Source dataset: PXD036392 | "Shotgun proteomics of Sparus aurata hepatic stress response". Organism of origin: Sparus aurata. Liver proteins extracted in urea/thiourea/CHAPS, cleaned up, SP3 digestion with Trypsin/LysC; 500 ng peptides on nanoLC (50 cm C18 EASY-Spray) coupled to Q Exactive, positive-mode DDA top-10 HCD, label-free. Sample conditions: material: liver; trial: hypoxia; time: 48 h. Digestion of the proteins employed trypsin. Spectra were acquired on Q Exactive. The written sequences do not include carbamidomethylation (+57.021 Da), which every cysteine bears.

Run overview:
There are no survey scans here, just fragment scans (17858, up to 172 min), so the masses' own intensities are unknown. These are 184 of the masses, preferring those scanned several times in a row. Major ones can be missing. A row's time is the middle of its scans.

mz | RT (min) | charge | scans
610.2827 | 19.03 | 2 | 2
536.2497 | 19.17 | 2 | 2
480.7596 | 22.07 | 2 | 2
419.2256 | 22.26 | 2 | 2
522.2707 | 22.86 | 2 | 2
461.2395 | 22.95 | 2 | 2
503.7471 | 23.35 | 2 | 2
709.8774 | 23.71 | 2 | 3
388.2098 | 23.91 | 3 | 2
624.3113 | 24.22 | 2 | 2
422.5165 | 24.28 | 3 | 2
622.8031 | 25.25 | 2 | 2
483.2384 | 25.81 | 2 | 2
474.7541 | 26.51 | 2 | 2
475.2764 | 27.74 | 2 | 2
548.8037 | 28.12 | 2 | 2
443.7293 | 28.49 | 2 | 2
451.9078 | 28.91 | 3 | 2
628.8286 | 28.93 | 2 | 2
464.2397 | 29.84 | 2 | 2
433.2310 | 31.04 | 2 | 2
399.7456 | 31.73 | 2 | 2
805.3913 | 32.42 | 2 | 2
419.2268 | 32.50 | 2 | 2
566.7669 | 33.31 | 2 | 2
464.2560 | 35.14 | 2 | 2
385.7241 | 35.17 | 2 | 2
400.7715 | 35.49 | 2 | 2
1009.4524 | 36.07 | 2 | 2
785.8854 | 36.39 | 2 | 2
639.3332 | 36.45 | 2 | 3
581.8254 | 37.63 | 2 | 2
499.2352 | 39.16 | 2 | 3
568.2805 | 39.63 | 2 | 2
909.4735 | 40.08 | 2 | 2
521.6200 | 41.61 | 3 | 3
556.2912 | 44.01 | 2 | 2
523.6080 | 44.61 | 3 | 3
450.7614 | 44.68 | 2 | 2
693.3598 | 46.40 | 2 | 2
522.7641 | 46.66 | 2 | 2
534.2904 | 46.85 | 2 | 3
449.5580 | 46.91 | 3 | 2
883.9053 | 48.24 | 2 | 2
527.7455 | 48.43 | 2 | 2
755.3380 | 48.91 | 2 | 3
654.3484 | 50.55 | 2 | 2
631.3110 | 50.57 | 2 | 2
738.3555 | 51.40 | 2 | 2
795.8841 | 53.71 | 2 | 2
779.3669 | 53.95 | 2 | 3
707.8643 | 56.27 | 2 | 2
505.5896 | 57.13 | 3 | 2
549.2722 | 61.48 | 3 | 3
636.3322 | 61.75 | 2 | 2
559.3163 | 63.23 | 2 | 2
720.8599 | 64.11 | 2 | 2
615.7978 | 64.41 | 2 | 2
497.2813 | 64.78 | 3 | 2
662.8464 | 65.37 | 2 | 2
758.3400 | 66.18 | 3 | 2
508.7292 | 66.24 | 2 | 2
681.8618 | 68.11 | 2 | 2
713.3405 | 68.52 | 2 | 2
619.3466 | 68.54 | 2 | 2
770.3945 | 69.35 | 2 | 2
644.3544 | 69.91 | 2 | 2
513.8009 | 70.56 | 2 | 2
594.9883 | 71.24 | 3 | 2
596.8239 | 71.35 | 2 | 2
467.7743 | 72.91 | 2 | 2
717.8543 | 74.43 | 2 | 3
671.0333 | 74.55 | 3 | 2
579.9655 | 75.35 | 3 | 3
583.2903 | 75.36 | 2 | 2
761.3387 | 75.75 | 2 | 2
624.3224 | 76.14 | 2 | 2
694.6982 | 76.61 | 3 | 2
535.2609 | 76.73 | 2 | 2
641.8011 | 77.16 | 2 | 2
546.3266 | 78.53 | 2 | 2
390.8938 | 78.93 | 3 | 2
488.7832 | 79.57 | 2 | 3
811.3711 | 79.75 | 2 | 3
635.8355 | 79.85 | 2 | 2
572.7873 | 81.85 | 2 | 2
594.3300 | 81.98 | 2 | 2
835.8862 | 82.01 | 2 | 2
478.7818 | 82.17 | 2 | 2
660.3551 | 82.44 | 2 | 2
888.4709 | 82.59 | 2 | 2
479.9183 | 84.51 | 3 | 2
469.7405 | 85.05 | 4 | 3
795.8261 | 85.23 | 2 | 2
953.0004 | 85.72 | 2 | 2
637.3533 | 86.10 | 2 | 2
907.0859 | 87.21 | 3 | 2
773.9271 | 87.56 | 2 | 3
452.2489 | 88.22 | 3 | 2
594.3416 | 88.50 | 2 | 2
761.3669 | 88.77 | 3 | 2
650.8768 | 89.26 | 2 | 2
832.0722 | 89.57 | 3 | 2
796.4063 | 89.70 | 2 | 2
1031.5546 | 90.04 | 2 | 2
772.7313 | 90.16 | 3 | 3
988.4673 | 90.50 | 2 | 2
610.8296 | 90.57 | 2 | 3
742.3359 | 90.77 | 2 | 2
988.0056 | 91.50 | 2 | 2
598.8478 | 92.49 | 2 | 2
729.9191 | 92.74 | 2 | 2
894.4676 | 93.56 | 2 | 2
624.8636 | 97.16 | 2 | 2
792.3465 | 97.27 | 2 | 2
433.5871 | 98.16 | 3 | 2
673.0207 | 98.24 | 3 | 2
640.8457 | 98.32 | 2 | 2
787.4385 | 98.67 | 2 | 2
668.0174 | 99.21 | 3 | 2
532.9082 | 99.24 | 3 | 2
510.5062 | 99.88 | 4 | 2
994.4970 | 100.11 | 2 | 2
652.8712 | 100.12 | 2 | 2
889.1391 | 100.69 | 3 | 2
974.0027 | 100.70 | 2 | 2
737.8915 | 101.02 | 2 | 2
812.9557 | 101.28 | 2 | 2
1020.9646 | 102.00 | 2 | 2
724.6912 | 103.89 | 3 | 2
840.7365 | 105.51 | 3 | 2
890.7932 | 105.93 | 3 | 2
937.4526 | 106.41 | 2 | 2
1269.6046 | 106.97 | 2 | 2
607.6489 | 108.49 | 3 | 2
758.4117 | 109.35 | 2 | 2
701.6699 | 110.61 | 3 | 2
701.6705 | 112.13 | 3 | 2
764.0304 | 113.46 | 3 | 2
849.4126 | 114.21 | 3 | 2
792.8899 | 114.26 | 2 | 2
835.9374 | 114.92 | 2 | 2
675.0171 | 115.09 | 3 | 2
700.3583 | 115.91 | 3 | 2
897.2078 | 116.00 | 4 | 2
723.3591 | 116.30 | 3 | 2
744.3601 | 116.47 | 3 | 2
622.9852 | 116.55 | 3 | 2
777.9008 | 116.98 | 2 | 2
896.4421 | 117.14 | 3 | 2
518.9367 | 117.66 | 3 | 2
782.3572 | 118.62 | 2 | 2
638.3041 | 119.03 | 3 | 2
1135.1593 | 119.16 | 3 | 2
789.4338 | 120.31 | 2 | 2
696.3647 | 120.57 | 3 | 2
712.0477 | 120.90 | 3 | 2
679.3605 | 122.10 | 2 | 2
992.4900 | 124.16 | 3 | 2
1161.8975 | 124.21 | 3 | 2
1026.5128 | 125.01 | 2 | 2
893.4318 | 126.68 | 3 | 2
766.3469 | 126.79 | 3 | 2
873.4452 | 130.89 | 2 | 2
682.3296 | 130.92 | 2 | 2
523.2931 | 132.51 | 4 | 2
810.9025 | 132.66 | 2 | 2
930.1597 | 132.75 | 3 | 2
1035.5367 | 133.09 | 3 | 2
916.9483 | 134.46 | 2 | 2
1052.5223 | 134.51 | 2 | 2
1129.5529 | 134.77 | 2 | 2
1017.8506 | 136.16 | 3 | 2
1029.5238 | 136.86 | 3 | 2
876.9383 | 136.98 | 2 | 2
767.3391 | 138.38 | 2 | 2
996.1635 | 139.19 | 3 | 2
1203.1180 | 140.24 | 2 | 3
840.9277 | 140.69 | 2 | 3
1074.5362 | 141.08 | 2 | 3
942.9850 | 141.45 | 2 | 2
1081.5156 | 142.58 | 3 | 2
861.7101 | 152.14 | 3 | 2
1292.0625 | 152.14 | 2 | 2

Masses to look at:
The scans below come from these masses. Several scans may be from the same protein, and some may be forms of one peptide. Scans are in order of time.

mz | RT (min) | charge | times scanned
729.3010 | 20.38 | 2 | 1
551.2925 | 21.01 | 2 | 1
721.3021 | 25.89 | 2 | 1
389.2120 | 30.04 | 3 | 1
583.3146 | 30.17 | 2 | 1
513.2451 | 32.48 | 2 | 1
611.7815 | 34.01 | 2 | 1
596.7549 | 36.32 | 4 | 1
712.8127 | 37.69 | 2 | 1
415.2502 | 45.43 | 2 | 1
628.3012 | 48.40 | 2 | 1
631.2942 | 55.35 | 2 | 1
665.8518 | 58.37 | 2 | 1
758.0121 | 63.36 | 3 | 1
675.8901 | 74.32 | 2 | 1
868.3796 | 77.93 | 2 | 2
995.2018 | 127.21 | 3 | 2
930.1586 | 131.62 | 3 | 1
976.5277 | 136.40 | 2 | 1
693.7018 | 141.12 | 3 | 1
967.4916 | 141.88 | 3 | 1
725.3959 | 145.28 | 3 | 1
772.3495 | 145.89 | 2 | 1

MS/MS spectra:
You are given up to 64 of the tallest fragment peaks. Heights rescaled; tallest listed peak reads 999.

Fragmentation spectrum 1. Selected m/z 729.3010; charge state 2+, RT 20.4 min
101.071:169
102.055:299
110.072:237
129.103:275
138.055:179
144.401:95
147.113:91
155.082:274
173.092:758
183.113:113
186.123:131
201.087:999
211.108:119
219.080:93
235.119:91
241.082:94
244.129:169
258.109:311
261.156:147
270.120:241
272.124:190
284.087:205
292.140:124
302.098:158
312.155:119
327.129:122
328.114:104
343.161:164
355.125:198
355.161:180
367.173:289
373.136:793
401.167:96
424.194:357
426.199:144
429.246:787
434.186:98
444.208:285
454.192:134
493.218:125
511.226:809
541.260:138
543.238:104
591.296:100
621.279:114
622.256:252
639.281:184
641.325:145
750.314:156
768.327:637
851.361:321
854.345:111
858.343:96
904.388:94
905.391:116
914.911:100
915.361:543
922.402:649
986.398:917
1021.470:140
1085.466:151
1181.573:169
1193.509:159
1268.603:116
Sequence: AEGDVAM[+15.9949]EQSGPHN
Confidence: 99%
Interpreted peaks:
101.071  immonium Q
102.055  immonium E
110.072  immonium H
155.082  internal GP
173.092  a2
201.087  b2
219.080  internal AM[+15.9949]
235.119  internal PH
258.109  b3
270.120  y2
272.124  internal GDV
284.087  internal EGD-H2O
292.140  internal GPH
302.098  internal EGD
343.161  internal GDVA
355.125  b4-H2O
367.173  y3
373.136  b4
401.167  internal EGDV
424.194  y4
454.192  b5-H2O
493.218  y5-H2O
511.226  y5
543.238  b6
621.279  y6-H2O
622.256  y6-NH3
639.281  y6
750.314  y7-H2O
768.327  y7
851.361  y8-CH4SO
915.361  y8
922.402  y9-CH4SO
986.398  y9
1021.470  y10-CH4SO
1085.466  y10

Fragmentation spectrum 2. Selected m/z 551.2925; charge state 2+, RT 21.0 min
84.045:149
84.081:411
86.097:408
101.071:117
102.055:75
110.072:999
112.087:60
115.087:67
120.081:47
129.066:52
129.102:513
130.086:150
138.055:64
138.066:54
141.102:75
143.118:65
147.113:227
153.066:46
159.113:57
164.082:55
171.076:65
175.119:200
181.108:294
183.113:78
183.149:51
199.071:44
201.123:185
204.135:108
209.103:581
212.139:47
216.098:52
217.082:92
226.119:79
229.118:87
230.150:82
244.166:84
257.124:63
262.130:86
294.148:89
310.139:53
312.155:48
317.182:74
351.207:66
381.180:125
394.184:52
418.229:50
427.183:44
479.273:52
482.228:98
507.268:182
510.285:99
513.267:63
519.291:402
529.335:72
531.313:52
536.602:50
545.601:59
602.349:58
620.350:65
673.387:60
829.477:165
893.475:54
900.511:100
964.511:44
Sequence: HAANLLTSM[+15.9949]K
Confidence: 99%
Interpreted peaks:
84.081  immonium K-NH3
86.097  immonium L/I
110.072  immonium H
129.102  y1-H2O
130.086  y1-NH3
147.113  y1
181.108  a2
209.103  b2
230.150  y2-CH4SO
257.124  internal AAN
262.130  b3-H2O
294.148  y2
317.182  y3-CH4SO
381.180  y3
394.184  b4
418.229  y4-CH4SO
479.273  a5
482.228  y4
507.268  b5
519.291  precursor-CH4SO 2+
531.313  y5-CH4SO
620.350  b6
829.477  y8-CH4SO
893.475  y8
900.511  y9-CH4SO
964.511  y9

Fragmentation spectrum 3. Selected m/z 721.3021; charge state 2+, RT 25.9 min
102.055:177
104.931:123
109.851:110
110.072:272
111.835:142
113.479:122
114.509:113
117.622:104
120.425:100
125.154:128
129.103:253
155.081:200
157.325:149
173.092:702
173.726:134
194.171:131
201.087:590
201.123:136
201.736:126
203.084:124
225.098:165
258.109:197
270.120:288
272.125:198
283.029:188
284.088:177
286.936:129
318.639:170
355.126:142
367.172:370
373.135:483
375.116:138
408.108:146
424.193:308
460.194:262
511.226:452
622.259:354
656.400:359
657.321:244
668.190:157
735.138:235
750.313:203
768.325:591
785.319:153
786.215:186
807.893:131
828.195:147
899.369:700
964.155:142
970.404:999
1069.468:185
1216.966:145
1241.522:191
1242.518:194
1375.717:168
Compared with scan 1, this peptide measures about 16.00 Da lighter. The peaks in common include that scan's b2, b3, b4, y2, y3, y4, y5 and y7. Shifted by that mass: scan 1's y8 to 899.369, y9 to 970.404, y10 to 1069.468.
Sequence: AEGDVAMEQSGPHN
Confidence: 99%
Interpreted peaks:
102.055  immonium E
110.072  immonium H
155.081  internal GP
173.092  a2
201.087  b2
203.084  internal AM
258.109  b3
270.120  y2
272.125  internal GDV
355.126  b4-H2O
367.172  y3
373.135  b4
424.193  y4
511.226  y5
622.259  y6-NH3
750.313  y7-H2O
768.325  y7
785.319  b8-H2O
899.369  y8
970.404  y9
1069.468  y10
1241.522  y12
1242.518  y12 M+1

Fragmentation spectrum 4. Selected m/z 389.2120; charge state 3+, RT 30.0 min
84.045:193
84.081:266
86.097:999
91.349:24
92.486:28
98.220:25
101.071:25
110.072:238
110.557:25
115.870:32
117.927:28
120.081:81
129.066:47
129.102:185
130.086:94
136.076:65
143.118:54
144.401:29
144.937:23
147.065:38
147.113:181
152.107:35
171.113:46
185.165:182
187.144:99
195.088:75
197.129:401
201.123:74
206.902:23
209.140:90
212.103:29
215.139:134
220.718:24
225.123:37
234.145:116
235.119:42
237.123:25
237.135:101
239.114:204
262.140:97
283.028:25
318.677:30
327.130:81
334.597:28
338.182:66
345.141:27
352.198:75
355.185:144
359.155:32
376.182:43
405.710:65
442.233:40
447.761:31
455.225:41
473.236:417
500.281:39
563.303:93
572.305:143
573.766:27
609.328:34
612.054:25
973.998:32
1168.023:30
Sequence: ELLTHVPNDK
Confidence: 99%
Interpreted peaks:
84.045  immonium E-H2O
84.081  immonium K-NH3
86.097  immonium L/I
110.072  immonium H
129.102  y1-H2O
130.086  y1-NH3
147.113  y1
197.129  internal VP
209.140  internal HV-CO
212.103  internal PN
215.139  a2
225.123  b2-H2O
237.123  y4 2+
237.135  internal HV
239.114  internal TH
262.140  y2
327.130  internal PND
338.182  internal THV
352.198  internal LTH
355.185  y6 2+
359.155  y3-NH3
376.182  y3
405.710  y7 2+
455.225  y4-H2O
473.236  y4
572.305  y5

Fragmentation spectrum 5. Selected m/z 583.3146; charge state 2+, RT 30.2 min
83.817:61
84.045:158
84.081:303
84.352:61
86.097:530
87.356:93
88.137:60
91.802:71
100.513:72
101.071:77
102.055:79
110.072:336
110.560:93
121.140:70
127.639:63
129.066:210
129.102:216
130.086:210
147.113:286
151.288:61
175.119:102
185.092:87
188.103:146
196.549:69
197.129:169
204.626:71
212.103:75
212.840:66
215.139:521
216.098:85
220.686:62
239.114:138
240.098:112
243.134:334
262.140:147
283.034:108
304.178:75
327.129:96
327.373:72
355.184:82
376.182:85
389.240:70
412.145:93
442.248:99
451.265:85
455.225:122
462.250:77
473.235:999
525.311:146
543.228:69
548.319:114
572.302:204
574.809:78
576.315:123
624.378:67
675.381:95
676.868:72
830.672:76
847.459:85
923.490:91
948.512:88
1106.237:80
Same neutral mass as scan 4, at another charge and at about the same time. The peaks in common include scan 4's y1, y2, y3, y4, y5 and y6 2+.
Sequence: ELLTHVPNDK
Confidence: 99%
Interpreted peaks:
84.045  immonium E-H2O
84.081  immonium K-NH3
86.097  immonium L/I
102.055  a1
110.072  immonium H
129.102  y1-H2O
130.086  y1-NH3
147.113  y1
197.129  internal VP
212.103  internal PN
215.139  a2
239.114  internal TH
243.134  b2
262.140  y2
327.129  internal PND
355.184  y6 2+
376.182  y3
451.265  internal LTHV
455.225  y4-H2O
462.250  y8 2+
473.235  y4
572.302  y5
576.315  b5-H2O
675.381  b6-H2O
923.490  y8

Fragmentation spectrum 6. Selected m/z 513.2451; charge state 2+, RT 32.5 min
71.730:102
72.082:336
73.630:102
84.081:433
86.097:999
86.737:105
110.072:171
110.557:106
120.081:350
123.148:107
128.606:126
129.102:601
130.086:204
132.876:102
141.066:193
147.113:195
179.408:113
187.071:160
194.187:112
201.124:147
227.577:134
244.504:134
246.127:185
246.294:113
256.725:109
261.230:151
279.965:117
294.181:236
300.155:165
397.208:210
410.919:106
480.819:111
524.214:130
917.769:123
Sequence: unidentified

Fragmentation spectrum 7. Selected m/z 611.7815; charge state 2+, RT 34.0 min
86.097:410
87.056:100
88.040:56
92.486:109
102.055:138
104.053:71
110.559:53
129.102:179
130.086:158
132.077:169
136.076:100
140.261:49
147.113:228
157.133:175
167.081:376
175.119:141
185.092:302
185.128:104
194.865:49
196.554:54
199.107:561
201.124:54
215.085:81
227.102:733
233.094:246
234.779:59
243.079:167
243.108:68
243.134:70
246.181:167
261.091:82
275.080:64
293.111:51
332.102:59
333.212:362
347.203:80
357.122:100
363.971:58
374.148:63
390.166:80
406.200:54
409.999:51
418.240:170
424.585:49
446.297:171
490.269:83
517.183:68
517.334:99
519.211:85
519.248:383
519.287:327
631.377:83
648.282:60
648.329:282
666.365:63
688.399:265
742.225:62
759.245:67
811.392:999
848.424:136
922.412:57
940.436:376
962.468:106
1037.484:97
Sequence: EMNCGNALSVK
Confidence: 99%
Interpreted peaks:
86.097  immonium L/I
87.056  immonium N
102.055  a1
104.053  immonium M
129.102  y1-H2O
130.086  y1-NH3
147.113  y1
233.094  a2
243.079  b2-H2O
243.108  internal GNA
246.181  y2
261.091  b2
332.102  internal NCG
333.212  y3
357.122  b3-H2O
446.297  y4
517.334  y5
631.377  y6
688.399  y7
848.424  y8
962.468  y9
Likely also present: LAPEYETAATR (2+), giving y1 175.119, b2 185.128, y3 347.203, y4 418.240, y5 519.287, y6 648.329, y7 811.392, y8 940.436, y9 1037.484

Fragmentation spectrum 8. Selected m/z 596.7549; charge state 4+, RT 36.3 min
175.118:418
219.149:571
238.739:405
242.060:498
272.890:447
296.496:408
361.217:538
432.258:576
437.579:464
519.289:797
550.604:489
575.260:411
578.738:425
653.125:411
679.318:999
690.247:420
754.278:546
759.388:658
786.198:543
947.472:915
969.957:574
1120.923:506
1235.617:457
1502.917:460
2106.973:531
Sequence: GLGEHDCDHNEDAGVVCSASVR
Confidence: 90%
Interpreted peaks:
175.118  y1
361.217  y3
432.258  y4
519.289  y5
679.318  y6
690.247  b12 2+
754.278  b14 2+

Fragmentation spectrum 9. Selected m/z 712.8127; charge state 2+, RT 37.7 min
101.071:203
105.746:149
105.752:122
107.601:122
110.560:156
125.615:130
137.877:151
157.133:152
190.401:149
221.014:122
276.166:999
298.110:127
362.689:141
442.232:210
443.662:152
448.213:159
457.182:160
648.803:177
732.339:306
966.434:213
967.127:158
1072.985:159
Sequence: NSQESFHFGDTR
Confidence: 90%
Interpreted peaks:
101.071  immonium Q
276.166  y2
448.213  y4
457.182  internal HFGD
732.339  y6
966.434  y8

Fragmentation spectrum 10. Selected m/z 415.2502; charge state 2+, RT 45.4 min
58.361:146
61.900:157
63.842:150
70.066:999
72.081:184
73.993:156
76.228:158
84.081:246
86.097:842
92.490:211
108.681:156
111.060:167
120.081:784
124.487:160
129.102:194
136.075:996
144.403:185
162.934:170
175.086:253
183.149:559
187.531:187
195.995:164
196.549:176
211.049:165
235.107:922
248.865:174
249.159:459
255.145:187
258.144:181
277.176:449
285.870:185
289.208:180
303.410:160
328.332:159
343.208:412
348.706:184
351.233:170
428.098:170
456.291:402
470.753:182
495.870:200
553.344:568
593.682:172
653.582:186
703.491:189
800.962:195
Sequence: LYPIAPR
Confidence: 95%
Interpreted peaks:
70.066  immonium P
86.097  immonium L/I
136.075  immonium Y
249.159  a2
255.145  y2-NH3
277.176  y5 2+
343.208  y3
456.291  y4
553.344  y5

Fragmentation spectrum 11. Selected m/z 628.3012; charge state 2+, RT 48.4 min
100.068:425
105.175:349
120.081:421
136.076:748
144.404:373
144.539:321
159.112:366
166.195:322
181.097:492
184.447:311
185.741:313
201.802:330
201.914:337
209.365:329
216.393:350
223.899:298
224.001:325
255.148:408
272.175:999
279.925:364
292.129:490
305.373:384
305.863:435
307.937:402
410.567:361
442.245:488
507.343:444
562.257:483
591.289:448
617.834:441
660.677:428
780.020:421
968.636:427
Sequence: IFSENETYPR
Confidence: 60%
Interpreted peaks:
120.081  immonium F
136.076  immonium Y
255.148  y2-NH3
272.175  y2
591.289  b5

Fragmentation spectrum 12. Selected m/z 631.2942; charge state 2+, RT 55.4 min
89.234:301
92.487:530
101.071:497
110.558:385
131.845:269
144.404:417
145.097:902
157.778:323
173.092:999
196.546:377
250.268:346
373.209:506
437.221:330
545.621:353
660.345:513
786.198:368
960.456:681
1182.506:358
Sequence: TAEGDQWELGR
Confidence: 90%
Interpreted peaks:
101.071  immonium Q
145.097  a2
173.092  b2
660.345  y5
960.456  y8

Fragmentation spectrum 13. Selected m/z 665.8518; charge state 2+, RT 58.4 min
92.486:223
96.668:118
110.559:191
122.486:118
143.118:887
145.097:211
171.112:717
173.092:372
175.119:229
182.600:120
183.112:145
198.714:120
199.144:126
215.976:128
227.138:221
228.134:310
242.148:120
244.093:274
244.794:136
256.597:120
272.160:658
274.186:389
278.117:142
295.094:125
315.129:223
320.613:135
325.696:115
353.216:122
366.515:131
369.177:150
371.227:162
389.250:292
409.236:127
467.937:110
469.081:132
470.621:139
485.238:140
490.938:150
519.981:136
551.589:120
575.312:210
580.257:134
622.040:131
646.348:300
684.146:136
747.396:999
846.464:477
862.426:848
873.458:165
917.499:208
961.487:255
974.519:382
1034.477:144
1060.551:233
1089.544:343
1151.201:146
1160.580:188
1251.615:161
Sequence: AVADGAVTAADLTR
Confidence: 99%
Interpreted peaks:
143.118  a2
171.112  b2
175.119  y1
228.134  internal GAV
242.148  b3
244.093  internal ADG
272.160  internal AVT
315.129  internal ADGA
389.250  y3
485.238  b6
575.312  y5
646.348  y6
747.396  y7
846.464  y8
917.499  y9
974.519  y10
1089.544  y11
1160.580  y12

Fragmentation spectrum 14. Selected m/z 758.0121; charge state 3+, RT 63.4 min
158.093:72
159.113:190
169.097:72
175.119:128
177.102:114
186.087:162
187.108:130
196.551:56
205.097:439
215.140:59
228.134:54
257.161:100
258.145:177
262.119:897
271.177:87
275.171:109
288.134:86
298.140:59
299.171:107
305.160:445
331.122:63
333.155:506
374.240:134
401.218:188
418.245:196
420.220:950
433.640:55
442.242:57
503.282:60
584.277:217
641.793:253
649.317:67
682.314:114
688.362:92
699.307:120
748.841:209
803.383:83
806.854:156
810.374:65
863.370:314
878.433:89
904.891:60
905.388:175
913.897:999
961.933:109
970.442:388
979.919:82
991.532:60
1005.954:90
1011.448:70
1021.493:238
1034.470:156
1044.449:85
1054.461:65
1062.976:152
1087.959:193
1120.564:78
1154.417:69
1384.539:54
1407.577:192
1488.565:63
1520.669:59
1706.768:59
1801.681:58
Sequence: FGGAITNDVDDRSNGAFDGSTR
Confidence: 99%
Interpreted peaks:
158.093  y1-NH3
175.119  y1
177.102  a2
186.087  internal GGA
205.097  b2
215.140  internal IT
262.119  b3
299.171  internal GGAI
305.160  a4
331.122  internal TND
333.155  b4
420.220  y4
584.277  y11 2+
641.793  y12 2+
682.314  y6
699.307  y13 2+
748.841  y14 2+
810.374  y8
863.370  y16 2+
904.891  y17-H2O 2+
905.388  y17-NH3 2+
913.897  y17 2+
961.933  y18-NH3 2+
970.442  y18 2+
1005.954  y19 2+
1011.448  y10
1034.470  y20 2+
1054.461  y21-NH3 2+
1062.976  y21 2+

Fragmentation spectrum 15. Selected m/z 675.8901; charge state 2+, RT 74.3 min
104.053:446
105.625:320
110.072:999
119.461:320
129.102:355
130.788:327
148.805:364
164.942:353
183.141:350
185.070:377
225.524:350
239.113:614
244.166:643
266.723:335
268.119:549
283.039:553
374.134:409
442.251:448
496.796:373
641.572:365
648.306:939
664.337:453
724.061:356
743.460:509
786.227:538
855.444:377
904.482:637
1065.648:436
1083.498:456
Sequence: THNAALILAEGLK
Confidence: 60%
Interpreted peaks:
110.072  immonium H
129.102  y1-H2O
239.113  b2
743.460  y7

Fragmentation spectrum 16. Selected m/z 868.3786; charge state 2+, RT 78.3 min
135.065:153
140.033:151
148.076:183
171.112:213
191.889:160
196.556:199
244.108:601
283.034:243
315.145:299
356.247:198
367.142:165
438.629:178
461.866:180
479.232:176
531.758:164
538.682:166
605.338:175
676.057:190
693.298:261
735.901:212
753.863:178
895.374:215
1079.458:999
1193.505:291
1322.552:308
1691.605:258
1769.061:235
Sequence: GWAVENPSAMACAESR
Confidence: 90%
Interpreted peaks:
171.112  internal AV
244.108  b2
315.145  b3
693.298  y6
895.374  y8
1079.458  y10
1193.505  y11
1322.552  y12

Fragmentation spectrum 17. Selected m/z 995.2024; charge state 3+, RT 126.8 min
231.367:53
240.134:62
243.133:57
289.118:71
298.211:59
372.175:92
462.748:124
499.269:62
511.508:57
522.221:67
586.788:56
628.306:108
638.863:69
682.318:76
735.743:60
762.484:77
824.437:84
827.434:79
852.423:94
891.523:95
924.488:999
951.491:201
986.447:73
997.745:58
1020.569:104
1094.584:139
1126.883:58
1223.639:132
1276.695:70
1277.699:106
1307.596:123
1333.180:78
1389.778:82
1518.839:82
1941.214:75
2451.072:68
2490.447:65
Sequence: AAVAWEPNKPLVIEEIEVAPPQANELR
Confidence: 90%
Interpreted peaks:
243.133  internal IE
372.175  internal IEE
462.748  y8 2+
499.269  b5
628.306  b6
638.863  b12 2+
824.437  b15 2+
827.434  y7
924.488  y8
1094.584  y10
1223.639  y11
1276.695  b12
1277.699  b12 M+1
1389.778  b13
1518.839  b14

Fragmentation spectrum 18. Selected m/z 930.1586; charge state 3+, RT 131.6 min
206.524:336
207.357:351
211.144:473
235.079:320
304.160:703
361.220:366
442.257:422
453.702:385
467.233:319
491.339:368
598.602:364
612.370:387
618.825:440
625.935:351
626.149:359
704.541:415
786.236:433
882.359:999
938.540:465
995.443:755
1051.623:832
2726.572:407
Sequence: VLSRPLASNLPLLYQQLGQDYDER
Confidence: 60%
Interpreted peaks:
304.160  y2
882.359  y7
938.540  b9
995.443  y8
1051.623  b10

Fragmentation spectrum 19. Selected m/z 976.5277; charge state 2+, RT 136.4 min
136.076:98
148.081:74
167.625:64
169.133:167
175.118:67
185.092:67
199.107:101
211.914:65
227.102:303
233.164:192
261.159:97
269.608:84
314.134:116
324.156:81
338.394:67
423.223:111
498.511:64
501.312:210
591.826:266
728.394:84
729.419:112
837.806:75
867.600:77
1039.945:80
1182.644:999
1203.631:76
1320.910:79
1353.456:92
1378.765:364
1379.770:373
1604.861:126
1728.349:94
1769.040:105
Sequence: FISPEPVPQEVIDNVIR
Confidence: 90%
Interpreted peaks:
175.118  y1
185.092  internal SP
199.107  internal PE-CO
227.102  internal PE
233.164  a2
261.159  b2
314.134  internal SPE
324.156  internal PEP
423.223  internal PEPV
501.312  y4
591.826  y10 2+
729.419  y6
1182.644  y10
1378.765  y12
1379.770  y12 M+1
1604.861  y14

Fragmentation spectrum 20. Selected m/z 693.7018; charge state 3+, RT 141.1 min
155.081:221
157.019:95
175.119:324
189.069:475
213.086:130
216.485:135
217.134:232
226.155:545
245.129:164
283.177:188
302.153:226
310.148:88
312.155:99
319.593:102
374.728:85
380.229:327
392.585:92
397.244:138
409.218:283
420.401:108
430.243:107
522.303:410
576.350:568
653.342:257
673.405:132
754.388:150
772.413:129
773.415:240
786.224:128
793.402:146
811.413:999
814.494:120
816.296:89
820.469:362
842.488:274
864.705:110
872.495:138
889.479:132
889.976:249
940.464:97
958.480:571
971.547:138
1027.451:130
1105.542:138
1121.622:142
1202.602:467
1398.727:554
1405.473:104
Sequence: MGIPGPKPVPFFGTMLAYR
Confidence: 99%
Interpreted peaks:
155.081  internal PG
175.119  y1
189.069  b2
217.134  internal PF-CO
226.155  internal PK
245.129  internal PF
283.177  internal GPK
302.153  b3
380.229  internal PGPK
409.218  y3
430.243  b9-H2O 2+
522.303  y4
576.350  internal PGPKPV
653.342  y5
754.388  y6
793.402  y7-H2O
811.413  y7
889.479  y16 2+
889.976  y16 2+ M+1
940.464  y8-H2O
958.480  y8
1105.542  y9
1121.622  b11
1202.602  y10
1398.727  y12

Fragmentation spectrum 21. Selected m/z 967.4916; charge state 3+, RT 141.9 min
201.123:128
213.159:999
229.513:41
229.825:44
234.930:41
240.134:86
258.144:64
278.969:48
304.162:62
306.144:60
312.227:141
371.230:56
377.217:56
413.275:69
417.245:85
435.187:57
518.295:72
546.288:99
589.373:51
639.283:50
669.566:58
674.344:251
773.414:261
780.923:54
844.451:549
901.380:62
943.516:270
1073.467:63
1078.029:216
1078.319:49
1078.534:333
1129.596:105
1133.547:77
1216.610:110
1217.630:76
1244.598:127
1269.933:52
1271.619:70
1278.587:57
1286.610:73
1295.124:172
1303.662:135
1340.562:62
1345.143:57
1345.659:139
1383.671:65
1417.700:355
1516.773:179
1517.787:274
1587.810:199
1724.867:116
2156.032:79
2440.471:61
Sequence: VLVTGFEPFGEHAVNSSWVAVQELER
Confidence: 99%
Interpreted peaks:
201.123  internal VT
213.159  b2
240.134  internal VTG-H2O
258.144  internal VTG
304.162  y2
306.144  internal TGF
312.227  b3
371.230  internal LVTG
413.275  b4
417.245  y3
435.187  internal TGFE
546.288  y4
639.283  internal PFGEHA
674.344  y5
773.414  y6
844.451  y7
943.516  y8
1078.029  y19 2+
1078.534  y19 2+ M+1
1129.596  y9
1133.547  y20-H2O 2+
1244.598  y22 2+
1286.610  y23-NH3 2+
1295.124  y23 2+
1303.662  y11
1417.700  y12
1516.773  y13
1517.787  y13 M+1
1587.810  y14
1724.867  y15

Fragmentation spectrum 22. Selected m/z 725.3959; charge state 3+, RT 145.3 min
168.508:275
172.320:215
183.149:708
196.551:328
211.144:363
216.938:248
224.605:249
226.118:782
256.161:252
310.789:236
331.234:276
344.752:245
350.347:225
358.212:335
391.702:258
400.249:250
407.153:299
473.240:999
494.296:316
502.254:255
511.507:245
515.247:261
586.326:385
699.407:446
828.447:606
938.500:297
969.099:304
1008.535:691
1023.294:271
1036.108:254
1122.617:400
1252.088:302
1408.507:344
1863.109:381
Sequence: PLFDIIEPQLATVNEYALK
Confidence: 99%
Interpreted peaks:
183.149  a2
211.144  b2
226.118  internal PQ
331.234  y3
358.212  b3
407.153  internal NEY
473.240  b4
494.296  y4
586.326  b5
699.407  b6
828.447  b7
1008.535  y9

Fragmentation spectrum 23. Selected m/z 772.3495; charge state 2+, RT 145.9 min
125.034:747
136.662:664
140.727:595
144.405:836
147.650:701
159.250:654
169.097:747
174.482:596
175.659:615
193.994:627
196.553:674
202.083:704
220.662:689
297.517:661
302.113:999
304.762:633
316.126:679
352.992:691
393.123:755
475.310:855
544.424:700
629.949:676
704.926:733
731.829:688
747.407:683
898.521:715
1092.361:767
Sequence: unknown

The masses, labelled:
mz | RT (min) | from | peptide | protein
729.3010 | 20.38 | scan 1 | AEGDVAM[+15.9949]EQSGPHN | plin3
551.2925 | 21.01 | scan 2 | HAANLLTSM[+15.9949]K | Cytochrome P450 3A (A0A671TVE8)
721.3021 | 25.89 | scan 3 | AEGDVAMEQSGPHN | plin3
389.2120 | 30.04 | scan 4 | ELLTHVPNDK | ACLY
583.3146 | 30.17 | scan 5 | ELLTHVPNDK | ACLY
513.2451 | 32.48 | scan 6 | not assigned | -
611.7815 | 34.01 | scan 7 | EMNCGNALSVK | Soluble scavenger receptor cysteine-rich domain-containing protein SSC5D (A0A671VY82)
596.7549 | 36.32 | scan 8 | GLGEHDCDHNEDAGVVCSASVR | Soluble scavenger receptor cysteine-rich domain-containing protein SSC5D (A0A671VY82)
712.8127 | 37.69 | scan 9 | NSQESFHFGDTR | a variant or close relative of Soluble scavenger receptor cysteine-rich domain-containing protein SSC5D (A0A671VY82)
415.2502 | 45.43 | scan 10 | LYPIAPR | Cytochrome P450 3A (A0A671TVE8)
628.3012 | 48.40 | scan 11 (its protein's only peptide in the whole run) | IFSENETYPR (uncertain) | SEL1L, if the peptide is right (rests on one peptide)
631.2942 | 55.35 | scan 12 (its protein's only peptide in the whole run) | TAEGDQWELGR | slc22a16 (rests on one peptide)
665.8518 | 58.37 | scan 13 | AVADGAVTAADLTR | a variant or close relative of UQCRC2
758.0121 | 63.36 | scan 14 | FGGAITNDVDDRSNGAFDGSTR | Soluble scavenger receptor cysteine-rich domain-containing protein SSC5D (A0A671VY82)
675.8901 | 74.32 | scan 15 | THNAALILAEGLK (uncertain) | GLDC, if the peptide is right
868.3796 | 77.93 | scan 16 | GWAVENPSAMACAESR | Alcohol dehydrogenase 1 (A0A671WN04)
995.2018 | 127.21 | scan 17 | AAVAWEPNKPLVIEEIEVAPPQANELR | Alcohol dehydrogenase 1 (A0A671WN04)
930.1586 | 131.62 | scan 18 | VLSRPLASNLPLLYQQLGQDYDER (uncertain) | PHB2, if the peptide is right
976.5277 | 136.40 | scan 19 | FISPEPVPQEVIDNVIR | IYD
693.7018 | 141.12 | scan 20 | MGIPGPKPVPFFGTMLAYR | Cytochrome P450 3A (A0A671TVE8)
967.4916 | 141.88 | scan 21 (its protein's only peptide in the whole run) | VLVTGFEPFGEHAVNSSWVAVQELER | PGPEP1 (rests on one peptide)
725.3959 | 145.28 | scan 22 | PLFDIIEPQLATVNEYALK | plin3
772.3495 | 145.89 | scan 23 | not assigned | -

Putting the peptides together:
- Scans 1, 3 and 22: 2 peptides of Perilipin (plin3, A0A671XBN6). These scans cover residues 80-98 and 413-426 of its 426 residues.
- Scans 2, 10 and 20: 3 peptides of Cytochrome P450 3A (LOC115579252, A0A671TVE8). These scans cover residues 36-54, 152-161 and 369-375 of its 512 residues.
- Scans 7, 8, 9 and 14: 4 peptides of Soluble scavenger receptor cysteine-rich domain-containing protein SSC5D (LOC115573554, A0A671VY82) or of its close relatives.
- Scans 16 and 17: 2 peptides of Alcohol dehydrogenase 1 (LOC115566466, A0A671WN04). These scans cover residues 12-38 and 116-131 of its 398 residues.